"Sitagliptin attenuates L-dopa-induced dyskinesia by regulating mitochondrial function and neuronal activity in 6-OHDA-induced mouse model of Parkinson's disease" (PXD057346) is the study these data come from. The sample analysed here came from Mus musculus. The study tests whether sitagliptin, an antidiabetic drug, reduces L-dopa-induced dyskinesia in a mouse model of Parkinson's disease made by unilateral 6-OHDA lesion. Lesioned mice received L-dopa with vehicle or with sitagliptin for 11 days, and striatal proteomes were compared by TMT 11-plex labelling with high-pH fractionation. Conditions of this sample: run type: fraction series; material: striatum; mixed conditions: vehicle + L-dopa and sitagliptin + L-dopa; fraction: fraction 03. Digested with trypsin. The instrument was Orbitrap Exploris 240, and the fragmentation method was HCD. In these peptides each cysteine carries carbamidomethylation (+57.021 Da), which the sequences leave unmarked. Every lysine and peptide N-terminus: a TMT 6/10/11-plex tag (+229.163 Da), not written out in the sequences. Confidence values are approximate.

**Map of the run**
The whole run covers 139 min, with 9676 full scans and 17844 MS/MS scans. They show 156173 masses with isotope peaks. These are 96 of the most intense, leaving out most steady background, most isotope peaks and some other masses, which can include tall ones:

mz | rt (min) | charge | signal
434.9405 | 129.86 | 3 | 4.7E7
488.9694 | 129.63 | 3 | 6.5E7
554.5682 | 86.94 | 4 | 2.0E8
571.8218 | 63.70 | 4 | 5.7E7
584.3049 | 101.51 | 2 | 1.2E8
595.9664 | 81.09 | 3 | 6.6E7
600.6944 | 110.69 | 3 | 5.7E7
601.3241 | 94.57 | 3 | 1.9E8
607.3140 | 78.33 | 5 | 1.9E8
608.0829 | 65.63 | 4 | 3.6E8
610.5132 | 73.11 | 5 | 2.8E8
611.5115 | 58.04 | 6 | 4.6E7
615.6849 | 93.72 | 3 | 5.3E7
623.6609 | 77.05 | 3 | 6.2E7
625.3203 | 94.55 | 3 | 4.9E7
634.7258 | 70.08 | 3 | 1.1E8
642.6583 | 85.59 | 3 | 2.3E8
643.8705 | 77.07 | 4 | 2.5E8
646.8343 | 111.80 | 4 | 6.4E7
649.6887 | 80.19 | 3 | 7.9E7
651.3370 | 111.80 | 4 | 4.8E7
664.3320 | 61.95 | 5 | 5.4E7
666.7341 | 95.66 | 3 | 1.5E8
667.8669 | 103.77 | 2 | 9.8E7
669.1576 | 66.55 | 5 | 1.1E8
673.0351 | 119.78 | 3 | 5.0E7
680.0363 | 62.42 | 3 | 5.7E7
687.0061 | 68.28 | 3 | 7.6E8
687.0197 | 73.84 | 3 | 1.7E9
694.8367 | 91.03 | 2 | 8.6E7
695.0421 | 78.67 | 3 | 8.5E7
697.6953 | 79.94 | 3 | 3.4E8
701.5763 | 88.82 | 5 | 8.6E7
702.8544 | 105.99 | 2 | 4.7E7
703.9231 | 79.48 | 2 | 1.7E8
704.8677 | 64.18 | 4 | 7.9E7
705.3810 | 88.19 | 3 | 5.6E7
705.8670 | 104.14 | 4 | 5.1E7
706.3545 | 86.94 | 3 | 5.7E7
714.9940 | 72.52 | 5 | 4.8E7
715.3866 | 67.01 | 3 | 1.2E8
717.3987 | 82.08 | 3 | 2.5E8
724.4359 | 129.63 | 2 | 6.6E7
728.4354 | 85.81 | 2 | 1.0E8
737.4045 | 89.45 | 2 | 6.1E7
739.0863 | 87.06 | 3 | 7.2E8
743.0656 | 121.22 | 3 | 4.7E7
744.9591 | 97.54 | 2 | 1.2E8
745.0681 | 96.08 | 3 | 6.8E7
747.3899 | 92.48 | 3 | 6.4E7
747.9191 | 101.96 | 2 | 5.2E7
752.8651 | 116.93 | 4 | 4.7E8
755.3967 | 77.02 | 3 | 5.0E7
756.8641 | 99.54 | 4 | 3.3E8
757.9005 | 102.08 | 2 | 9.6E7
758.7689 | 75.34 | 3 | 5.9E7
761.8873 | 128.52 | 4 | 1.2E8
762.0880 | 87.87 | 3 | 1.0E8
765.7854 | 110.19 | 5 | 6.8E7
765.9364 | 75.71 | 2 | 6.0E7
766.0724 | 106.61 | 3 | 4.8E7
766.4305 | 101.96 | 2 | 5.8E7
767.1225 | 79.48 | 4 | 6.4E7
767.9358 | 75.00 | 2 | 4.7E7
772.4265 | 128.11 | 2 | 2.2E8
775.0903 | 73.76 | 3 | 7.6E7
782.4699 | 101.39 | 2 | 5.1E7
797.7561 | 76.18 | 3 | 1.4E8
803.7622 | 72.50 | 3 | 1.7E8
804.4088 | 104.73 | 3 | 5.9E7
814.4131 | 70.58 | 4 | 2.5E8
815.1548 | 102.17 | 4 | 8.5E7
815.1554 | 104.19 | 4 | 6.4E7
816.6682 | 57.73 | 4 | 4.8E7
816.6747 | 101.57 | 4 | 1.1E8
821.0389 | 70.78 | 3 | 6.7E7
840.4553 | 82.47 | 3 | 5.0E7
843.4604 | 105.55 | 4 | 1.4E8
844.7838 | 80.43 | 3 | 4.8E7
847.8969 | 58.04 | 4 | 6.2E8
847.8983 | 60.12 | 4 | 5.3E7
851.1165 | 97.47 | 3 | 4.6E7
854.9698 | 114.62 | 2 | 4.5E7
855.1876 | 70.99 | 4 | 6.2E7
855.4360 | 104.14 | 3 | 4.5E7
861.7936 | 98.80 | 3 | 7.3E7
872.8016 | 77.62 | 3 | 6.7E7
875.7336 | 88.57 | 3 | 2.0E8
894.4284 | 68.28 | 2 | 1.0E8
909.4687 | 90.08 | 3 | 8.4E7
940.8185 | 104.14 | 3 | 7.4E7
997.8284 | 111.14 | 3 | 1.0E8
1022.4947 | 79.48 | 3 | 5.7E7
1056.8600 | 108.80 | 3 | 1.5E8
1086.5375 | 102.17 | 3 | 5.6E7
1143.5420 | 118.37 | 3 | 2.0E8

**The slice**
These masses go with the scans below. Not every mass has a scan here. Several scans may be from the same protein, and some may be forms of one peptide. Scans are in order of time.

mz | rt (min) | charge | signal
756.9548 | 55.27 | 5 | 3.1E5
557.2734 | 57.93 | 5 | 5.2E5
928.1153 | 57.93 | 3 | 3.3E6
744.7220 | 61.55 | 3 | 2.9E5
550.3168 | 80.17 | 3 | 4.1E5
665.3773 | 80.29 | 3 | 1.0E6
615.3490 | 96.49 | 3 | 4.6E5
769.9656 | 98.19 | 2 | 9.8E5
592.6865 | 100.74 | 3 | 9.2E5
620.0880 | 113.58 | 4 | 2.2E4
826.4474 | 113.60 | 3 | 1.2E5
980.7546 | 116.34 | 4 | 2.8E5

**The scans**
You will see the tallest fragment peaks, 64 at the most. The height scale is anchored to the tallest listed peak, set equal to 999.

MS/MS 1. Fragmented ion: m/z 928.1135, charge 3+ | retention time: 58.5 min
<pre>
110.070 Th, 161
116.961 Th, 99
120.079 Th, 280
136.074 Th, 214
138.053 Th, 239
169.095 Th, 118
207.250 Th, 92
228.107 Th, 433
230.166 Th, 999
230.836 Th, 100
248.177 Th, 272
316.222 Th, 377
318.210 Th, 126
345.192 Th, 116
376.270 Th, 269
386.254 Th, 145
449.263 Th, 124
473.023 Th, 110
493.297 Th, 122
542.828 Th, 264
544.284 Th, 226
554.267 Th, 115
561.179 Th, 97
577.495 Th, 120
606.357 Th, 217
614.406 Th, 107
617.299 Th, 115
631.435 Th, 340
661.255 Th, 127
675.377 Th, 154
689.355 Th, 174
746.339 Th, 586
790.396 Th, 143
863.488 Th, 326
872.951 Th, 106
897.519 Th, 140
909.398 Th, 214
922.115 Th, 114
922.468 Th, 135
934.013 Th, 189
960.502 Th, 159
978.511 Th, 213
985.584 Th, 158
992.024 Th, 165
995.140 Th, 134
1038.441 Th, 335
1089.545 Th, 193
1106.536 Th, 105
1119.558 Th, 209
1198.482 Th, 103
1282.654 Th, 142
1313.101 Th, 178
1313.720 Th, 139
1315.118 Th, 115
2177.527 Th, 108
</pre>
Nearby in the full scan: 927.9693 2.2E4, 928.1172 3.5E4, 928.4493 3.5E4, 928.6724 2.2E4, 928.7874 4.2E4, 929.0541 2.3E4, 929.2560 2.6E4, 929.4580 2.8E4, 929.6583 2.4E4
Assignments:
* 136.074 = imm. Y
* 230.166 = cleaved tag
* 316.222 = y(3)++
* 345.192 = b(1)
* 376.270 = y(1)
* 449.263 = y(6)-NH3++
* 493.297 = y(7)++
* 542.828 = y(8)++
* 614.406 = y(3)-NH3
* 617.299 = b(4)
* 631.435 = y(3)
* 746.339 = b(5)
* 872.951 = y(14)++
* 897.519 = y(6)-NH3
* 909.398 = b(6)
* 922.115 = precursor-H2O+++
* 985.584 = y(7)
* 1038.441 = b(7)
* 1313.720 = y(10)
Proposed sequence: DQSGEYECSALNDVAAPDVRK
Estimated confidence: 99%
Source protein: Opioid binding protein/cell adhesion molecule-like (Opcml, G5E8G3)

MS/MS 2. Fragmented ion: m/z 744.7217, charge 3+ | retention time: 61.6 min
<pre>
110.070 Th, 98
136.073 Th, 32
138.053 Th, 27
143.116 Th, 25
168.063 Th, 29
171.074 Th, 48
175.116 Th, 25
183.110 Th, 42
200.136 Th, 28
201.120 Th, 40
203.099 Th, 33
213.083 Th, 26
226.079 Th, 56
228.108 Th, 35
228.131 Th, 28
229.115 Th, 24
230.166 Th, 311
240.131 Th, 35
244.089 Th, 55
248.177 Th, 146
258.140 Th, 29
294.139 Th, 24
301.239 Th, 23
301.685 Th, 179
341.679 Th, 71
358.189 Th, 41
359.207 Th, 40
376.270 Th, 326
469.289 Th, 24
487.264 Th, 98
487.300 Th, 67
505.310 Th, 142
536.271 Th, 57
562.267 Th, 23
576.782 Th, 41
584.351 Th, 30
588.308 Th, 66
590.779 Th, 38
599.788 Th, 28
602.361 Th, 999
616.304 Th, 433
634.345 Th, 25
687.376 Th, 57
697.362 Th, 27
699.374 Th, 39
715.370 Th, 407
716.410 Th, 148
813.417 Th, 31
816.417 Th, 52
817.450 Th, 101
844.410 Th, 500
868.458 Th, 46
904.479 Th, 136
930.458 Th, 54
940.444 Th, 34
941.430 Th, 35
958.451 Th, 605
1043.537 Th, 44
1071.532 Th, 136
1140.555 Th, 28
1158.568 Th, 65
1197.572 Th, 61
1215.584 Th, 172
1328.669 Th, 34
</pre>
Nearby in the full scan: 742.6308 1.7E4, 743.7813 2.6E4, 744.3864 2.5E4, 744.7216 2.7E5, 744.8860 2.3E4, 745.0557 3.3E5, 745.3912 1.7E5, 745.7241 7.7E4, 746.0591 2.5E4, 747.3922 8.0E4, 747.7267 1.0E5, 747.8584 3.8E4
Assignments:
* 183.110 = int. LS-H2O
* 200.136 = int. NL-CO
* 201.120 = int. LS
* 226.079 = int. EN-H2O
* 228.131 = int. NL
* 229.115 = int. EV
* 230.166 = cleaved tag
* 240.131 = int. LSG-H2O
* 244.089 = int. EN
* 258.140 = int. LSG
* 301.685 = y(3)++
* 359.207 = b(1)
* 376.270 = y(1)
* 487.264 = b(2)
* 487.300 = y(2)-H2O
* 505.310 = y(2)
* 584.351 = y(3)-H2O
* 588.308 = a(3)
* 602.361 = y(3)
* 616.304 = b(3)
* 687.376 = a(4)
* 697.362 = b(4)-H2O
* 699.374 = y(4)-NH3
* 715.370 = b(4)
* 816.417 = a(5)
* 817.450 = y(5)
* 844.410 = b(5)
* 904.479 = y(6)
* 930.458 = a(6)
* 940.444 = b(6)-H2O
* 941.430 = b(6)-NH3
* 958.451 = b(6)
* 1043.537 = a(7)
* 1071.532 = b(7)
* 1140.555 = b(8)-H2O
* 1158.568 = b(8)
* 1197.572 = b(9)-H2O
* 1215.584 = b(9)
* 1328.669 = b(10)
Proposed sequence: EQEVENLSGLSTNPEK
Estimated confidence: 99%
Source protein: Lysosome-associated membrane glycoprotein 5 (Lamp5, Q9D387)

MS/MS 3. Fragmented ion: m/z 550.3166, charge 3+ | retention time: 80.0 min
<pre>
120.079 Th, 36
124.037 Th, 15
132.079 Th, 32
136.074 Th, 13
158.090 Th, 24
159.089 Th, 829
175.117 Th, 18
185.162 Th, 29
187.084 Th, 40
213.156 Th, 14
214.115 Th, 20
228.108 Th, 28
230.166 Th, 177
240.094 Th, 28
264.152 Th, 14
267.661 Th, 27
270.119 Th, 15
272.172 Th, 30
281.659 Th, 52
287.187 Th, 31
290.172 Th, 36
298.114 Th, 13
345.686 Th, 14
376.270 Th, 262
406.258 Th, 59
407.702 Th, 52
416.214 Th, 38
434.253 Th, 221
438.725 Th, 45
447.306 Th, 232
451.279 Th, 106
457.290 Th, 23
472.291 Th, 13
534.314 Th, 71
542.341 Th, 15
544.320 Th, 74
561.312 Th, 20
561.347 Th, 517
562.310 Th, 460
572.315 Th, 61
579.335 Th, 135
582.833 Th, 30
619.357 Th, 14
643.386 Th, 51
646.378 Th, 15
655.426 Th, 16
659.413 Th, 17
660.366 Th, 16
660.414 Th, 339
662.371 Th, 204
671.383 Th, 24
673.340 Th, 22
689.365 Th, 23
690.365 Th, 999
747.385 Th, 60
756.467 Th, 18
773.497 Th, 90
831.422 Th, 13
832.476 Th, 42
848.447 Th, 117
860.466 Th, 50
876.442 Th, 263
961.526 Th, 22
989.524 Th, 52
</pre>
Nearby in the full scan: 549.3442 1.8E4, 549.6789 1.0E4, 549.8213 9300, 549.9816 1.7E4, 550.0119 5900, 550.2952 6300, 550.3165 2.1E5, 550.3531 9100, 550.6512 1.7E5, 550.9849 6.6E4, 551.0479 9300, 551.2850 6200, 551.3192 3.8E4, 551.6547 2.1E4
Assignments:
* 120.079 = imm. F
* 159.089 = imm. W
* 185.162 = int. LV-CO
* 213.156 = int. LV
* 214.115 = int. VN
* 230.166 = cleaved tag
* 287.187 = b(1)
* 376.270 = y(1)
* 406.258 = a(2)
* 434.253 = b(2)
* 447.306 = y(2)
* 534.314 = a(3)
* 544.320 = y(7)++
* 561.347 = y(3)
* 562.310 = b(3)
* 643.386 = y(4)-NH3
* 660.414 = y(4)
* 662.371 = a(4)
* 673.340 = b(4)-NH3
* 690.365 = b(4)
* 756.467 = y(5)-NH3
* 773.497 = y(5)
* 848.447 = a(5)
* 876.442 = b(5)
* 961.526 = a(6)
* 989.524 = b(6)
Proposed sequence: GFQQWLVNAK
Estimated confidence: 99%
Source protein: Nesprin-1 (Syne1, Q6ZWR6)

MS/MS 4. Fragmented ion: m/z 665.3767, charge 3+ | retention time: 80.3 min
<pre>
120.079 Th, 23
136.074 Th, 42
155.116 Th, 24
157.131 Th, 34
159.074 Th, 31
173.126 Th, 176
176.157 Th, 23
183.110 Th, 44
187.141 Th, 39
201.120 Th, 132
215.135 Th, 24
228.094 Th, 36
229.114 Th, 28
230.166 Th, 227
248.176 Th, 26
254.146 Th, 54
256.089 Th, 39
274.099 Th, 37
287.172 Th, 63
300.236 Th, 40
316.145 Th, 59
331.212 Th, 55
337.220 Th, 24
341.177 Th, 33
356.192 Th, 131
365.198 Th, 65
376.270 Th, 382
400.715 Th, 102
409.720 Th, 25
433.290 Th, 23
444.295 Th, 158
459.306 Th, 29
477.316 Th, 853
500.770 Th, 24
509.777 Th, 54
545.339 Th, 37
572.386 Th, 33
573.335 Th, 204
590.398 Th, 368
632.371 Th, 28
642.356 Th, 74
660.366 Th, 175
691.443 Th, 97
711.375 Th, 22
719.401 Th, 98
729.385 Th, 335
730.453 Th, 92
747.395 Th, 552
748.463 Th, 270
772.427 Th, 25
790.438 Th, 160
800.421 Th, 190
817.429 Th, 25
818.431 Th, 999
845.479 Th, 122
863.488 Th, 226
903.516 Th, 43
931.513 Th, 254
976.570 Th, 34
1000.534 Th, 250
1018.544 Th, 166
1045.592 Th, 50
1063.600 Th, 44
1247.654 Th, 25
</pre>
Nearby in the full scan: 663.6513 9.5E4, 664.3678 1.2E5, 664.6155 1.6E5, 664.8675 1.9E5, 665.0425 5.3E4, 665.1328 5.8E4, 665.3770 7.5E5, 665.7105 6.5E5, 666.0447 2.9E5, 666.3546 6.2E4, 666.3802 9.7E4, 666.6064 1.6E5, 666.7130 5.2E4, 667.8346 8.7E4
Assignments:
* 159.074 = int. SA
* 173.126 = int. IS-CO
* 183.110 = int. IS-H2O
* 187.141 = int. TL-CO
* 201.120 = int. IS
* 215.135 = int. TL
* 229.114 = int. LD
* 230.166 = cleaved tag
* 256.089 = int. DGT-H2O
* 274.099 = int. DGT
* 316.145 = int. SLD
* 331.212 = b(1)
* 337.220 = y(4)-H2O++
* 376.270 = y(1)
* 444.295 = b(2)
* 459.306 = y(2)-H2O
* 477.316 = y(2)
* 545.339 = a(3)
* 572.386 = y(3)-H2O
* 573.335 = b(3)
* 590.398 = y(3)
* 632.371 = a(4)
* 642.356 = b(4)-H2O
* 660.366 = b(4)
* 691.443 = y(4)
* 719.401 = a(5)
* 729.385 = b(5)-H2O
* 730.453 = y(5)-H2O
* 747.395 = b(5)
* 748.463 = y(5)
* 790.438 = a(6)
* 800.421 = b(6)-H2O
* 818.431 = b(6)
* 845.479 = y(6)-H2O
* 863.488 = y(6)
* 903.516 = a(7)
* 931.513 = b(7)
* 976.570 = y(7)
* 1000.534 = b(8)-H2O
* 1018.544 = b(8)
* 1045.592 = y(8)-H2O
* 1063.600 = y(8)
Proposed sequence: TLESSAISLDGTLTK
Estimated confidence: 99%
Source protein: Nesprin-1 (Syne1, Q6ZWR6)

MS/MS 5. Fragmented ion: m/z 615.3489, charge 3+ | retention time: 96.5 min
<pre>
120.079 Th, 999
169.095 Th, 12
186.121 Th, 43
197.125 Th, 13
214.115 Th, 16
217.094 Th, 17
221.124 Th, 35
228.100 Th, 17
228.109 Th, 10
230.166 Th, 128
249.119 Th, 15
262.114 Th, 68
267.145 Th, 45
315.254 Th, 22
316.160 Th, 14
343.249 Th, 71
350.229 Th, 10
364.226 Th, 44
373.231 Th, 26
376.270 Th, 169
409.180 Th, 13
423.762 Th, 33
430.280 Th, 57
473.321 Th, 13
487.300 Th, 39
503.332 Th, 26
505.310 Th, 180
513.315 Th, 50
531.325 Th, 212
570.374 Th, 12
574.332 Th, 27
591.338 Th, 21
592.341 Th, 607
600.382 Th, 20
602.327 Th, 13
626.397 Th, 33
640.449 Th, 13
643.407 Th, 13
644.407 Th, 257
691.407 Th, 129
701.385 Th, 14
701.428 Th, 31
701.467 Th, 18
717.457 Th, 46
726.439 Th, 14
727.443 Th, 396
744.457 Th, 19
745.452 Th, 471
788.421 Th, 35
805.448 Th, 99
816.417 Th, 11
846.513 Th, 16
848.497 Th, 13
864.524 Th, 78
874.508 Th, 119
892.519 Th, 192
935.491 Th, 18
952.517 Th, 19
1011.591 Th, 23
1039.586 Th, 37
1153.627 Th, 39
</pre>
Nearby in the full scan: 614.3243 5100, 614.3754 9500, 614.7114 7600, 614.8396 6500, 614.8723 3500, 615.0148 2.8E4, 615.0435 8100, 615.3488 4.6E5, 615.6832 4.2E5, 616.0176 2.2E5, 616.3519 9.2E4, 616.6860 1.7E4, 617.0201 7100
Assignments:
* 120.079 = imm. F
* 186.121 = int. NV-CO
* 214.115 = int. NV
* 221.124 = int. TF-CO
* 230.166 = cleaved tag
* 249.119 = int. TF
* 262.114 = int. FN
* 315.254 = a(1)
* 343.249 = b(1)
* 376.270 = y(1)
* 409.180 = int. FFN
* 430.280 = b(2)
* 487.300 = y(2)-H2O
* 503.332 = a(3)
* 505.310 = y(2)
* 513.315 = b(3)-H2O
* 531.325 = b(3)
* 574.332 = y(3)-H2O
* 592.341 = y(3)
* 626.397 = b(4)-H2O
* 644.407 = b(4)
* 691.407 = y(4)
* 717.457 = a(5)
* 727.443 = b(5)-H2O
* 745.452 = b(5)
* 788.421 = y(5)-NH3
* 805.448 = y(5)
* 864.524 = a(6)
* 874.508 = b(6)-H2O
* 892.519 = b(6)
* 935.491 = y(6)-NH3
* 952.517 = y(6)
* 1011.591 = a(7)
* 1039.586 = b(7)
* 1153.627 = b(8)
Proposed sequence: ISTLTFFNVSEK
Estimated confidence: 99%
Source protein: Opioid binding protein/cell adhesion molecule-like (Opcml, G5E8G3)

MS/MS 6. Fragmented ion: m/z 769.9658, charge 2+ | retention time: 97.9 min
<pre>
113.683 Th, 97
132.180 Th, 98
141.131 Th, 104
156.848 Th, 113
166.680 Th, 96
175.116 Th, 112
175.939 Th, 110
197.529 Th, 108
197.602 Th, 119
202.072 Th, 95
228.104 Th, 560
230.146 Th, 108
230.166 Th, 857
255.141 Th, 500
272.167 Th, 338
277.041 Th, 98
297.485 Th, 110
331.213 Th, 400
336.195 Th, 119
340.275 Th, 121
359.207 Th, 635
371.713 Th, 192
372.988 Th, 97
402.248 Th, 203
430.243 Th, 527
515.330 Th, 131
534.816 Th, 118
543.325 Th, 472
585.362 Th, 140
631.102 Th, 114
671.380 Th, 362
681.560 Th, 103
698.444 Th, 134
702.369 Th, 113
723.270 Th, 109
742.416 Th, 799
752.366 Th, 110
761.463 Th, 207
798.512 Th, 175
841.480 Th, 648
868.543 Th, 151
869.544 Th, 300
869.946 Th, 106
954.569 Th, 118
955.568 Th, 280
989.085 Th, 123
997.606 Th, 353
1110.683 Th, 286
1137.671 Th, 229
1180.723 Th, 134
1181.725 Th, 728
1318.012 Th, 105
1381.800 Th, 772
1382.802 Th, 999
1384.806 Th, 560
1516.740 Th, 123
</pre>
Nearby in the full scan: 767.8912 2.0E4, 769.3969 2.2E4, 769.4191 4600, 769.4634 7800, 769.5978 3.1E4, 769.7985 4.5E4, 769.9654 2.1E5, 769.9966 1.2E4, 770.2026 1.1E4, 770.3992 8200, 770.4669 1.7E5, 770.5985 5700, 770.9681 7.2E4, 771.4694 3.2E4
Assignments:
* 175.116 = y(1)
* 230.166 = cleaved tag
* 255.141 = y(2)-NH3
* 272.167 = y(2)
* 331.213 = a(1)
* 359.207 = b(1)
* 402.248 = a(2)
* 430.243 = b(2)
* 515.330 = a(3)
* 543.325 = b(3)
* 585.362 = y(5)
* 671.380 = b(4)
* 698.444 = y(6)
* 742.416 = b(5)
* 841.480 = b(6)
* 868.543 = y(8)
* 954.569 = b(7)
* 1180.723 = y(11)
Proposed sequence: EALQAVILSLPR
Estimated confidence: 99%
Source protein: IQ motif and SEC7 domain-containing protein 3 (Iqsec3, Q3TES0)

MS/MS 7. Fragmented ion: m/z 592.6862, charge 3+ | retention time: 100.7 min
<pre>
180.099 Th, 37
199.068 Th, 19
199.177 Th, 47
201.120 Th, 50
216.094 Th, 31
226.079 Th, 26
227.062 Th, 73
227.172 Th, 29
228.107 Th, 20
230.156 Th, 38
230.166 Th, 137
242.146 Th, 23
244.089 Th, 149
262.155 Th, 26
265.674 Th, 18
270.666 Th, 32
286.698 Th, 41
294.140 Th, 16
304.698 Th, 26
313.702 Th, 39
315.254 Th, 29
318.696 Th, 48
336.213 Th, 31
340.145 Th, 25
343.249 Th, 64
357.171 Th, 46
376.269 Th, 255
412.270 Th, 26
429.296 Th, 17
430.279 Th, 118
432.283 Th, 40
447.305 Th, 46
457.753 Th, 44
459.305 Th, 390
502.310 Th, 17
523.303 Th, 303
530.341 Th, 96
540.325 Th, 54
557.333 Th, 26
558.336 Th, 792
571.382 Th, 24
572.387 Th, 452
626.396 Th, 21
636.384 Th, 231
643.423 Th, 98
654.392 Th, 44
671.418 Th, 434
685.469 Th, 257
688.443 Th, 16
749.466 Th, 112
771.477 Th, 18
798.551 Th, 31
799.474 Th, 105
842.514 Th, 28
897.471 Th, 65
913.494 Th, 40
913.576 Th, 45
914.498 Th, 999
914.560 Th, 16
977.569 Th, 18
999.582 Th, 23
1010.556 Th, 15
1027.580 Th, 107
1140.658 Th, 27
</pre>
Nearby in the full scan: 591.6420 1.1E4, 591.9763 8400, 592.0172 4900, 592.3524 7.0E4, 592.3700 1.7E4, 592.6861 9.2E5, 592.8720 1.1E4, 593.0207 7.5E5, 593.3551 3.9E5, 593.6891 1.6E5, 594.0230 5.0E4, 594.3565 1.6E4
Assignments:
* 199.177 = int. IL-CO
* 216.094 = int. SQ
* 227.172 = int. IL
* 230.156 = y(2)-CH4SO++
* 230.166 = cleaved tag
* 242.146 = int. QI
* 244.089 = int. QD
* 262.155 = y(2)++
* 286.698 = y(3)-CH4SO++
* 315.254 = a(1)
* 318.696 = y(3)++
* 343.249 = b(1)
* 357.171 = int. IQD
* 376.269 = y(1)
* 412.270 = b(2)-H2O
* 430.279 = b(2)
* 459.305 = y(2)-CH4SO
* 523.303 = y(2)
* 530.341 = a(3)
* 540.325 = b(3)-H2O
* 558.336 = b(3)
* 572.387 = y(3)-CH4SO
* 636.384 = y(3)
* 643.423 = a(4)
* 654.392 = b(4)-NH3
* 671.418 = b(4)
* 685.469 = y(4)-CH4SO
* 749.466 = y(4)
* 771.477 = a(5)
* 798.551 = y(5)-CH4SO
* 799.474 = b(5)
* 897.471 = b(6)-NH3
* 913.576 = y(6)-CH4SO
* 914.498 = b(6)
* 977.569 = y(6)
* 999.582 = a(7)
* 1010.556 = b(7)-NH3
* 1027.580 = b(7)
* 1140.658 = b(8)
Proposed sequence: LSQIQDILLM[Oxidation]K
Estimated confidence: 99%
Source protein: Nesprin-1 (Syne1, Q6ZWR6)

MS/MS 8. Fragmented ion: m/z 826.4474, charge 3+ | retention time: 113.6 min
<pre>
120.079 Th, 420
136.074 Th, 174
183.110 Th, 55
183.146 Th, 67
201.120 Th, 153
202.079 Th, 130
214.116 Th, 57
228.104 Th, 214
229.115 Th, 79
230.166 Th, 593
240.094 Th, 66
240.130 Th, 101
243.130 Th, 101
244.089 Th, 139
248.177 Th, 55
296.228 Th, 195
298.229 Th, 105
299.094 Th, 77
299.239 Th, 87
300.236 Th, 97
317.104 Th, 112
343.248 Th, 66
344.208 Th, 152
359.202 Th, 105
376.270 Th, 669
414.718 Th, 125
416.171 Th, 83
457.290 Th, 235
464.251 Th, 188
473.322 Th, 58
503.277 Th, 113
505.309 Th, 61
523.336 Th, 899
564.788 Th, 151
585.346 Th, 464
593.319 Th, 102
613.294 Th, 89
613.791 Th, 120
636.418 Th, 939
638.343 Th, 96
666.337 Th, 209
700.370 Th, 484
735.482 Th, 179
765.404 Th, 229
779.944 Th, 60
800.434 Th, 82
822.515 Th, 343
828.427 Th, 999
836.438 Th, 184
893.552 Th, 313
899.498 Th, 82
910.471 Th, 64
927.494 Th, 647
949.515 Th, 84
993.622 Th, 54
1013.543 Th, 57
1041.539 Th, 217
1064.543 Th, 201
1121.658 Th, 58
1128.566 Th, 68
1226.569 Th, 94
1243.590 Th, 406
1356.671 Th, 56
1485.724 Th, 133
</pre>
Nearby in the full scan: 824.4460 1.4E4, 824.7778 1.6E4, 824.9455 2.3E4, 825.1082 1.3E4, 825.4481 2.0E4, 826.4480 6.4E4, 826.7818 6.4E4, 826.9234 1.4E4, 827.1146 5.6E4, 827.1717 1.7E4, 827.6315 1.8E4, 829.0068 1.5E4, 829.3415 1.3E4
Assignments:
* 120.079 = imm. F
* 201.120 = int. DL-CO
* 202.079 = int. NS
* 214.116 = int. VN
* 229.115 = int. DL
* 230.166 = cleaved tag
* 243.130 = int. LE
* 244.089 = int. QD
* 299.094 = int. NSD-H2O
* 317.104 = int. NSD
* 344.208 = b(1)
* 376.270 = y(1)
* 416.171 = int. VNSD
* 457.290 = b(2)
* 523.336 = y(2)
* 585.346 = b(3)
* 636.418 = y(3)
* 700.370 = b(4)
* 735.482 = y(4)
* 800.434 = a(5)
* 822.515 = y(5)
* 828.427 = b(5)
* 893.552 = y(6)
* 899.498 = a(6)
* 910.471 = b(6)-NH3
* 927.494 = b(6)
* 1013.543 = a(7)
* 1041.539 = b(7)
* 1121.658 = y(8)
* 1128.566 = b(8)
* 1226.569 = b(9)-NH3
* 1243.590 = b(9)
* 1356.671 = b(10)
* 1485.724 = b(11)
Proposed sequence: NIQDQVNSDLEVASVLFK
Estimated confidence: 99%
Source protein: Ankyrin repeat family A protein 2 (Ankra2, Q99PE2)

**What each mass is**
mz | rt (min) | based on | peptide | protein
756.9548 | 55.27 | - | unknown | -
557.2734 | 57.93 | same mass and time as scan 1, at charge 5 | DQSGEYECSALNDVAAPDVRK | Opcml
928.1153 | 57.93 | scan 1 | DQSGEYECSALNDVAAPDVRK | Opcml
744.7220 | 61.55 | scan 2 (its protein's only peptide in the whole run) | EQEVENLSGLSTNPEK | Lamp5 (rests on one peptide)
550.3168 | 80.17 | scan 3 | GFQQWLVNAK | Syne1
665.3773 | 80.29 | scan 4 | TLESSAISLDGTLTK | Syne1
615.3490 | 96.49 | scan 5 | ISTLTFFNVSEK | Opcml
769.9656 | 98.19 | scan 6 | EALQAVILSLPR | Iqsec3
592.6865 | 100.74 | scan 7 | LSQIQDILLM[Oxidation]K | Syne1
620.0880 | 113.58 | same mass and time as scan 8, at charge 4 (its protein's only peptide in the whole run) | NIQDQVNSDLEVASVLFK | Ankra2 (rests on one peptide)
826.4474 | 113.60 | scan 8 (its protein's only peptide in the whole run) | NIQDQVNSDLEVASVLFK | Ankra2 (rests on one peptide)
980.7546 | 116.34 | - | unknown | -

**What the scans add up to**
- Scans 1 and 5: 2 peptides of Opioid binding protein/cell adhesion molecule-like (Opcml, G5E8G3). These scans cover residues 195-215 and 278-289 of its 345 residues.
- Scans 3, 4 and 7: 3 peptides of Nesprin-1 (Syne1, Q6ZWR6). These scans cover residues 1916-1930, 2662-2672 and 3073-3082 of its 8799 residues.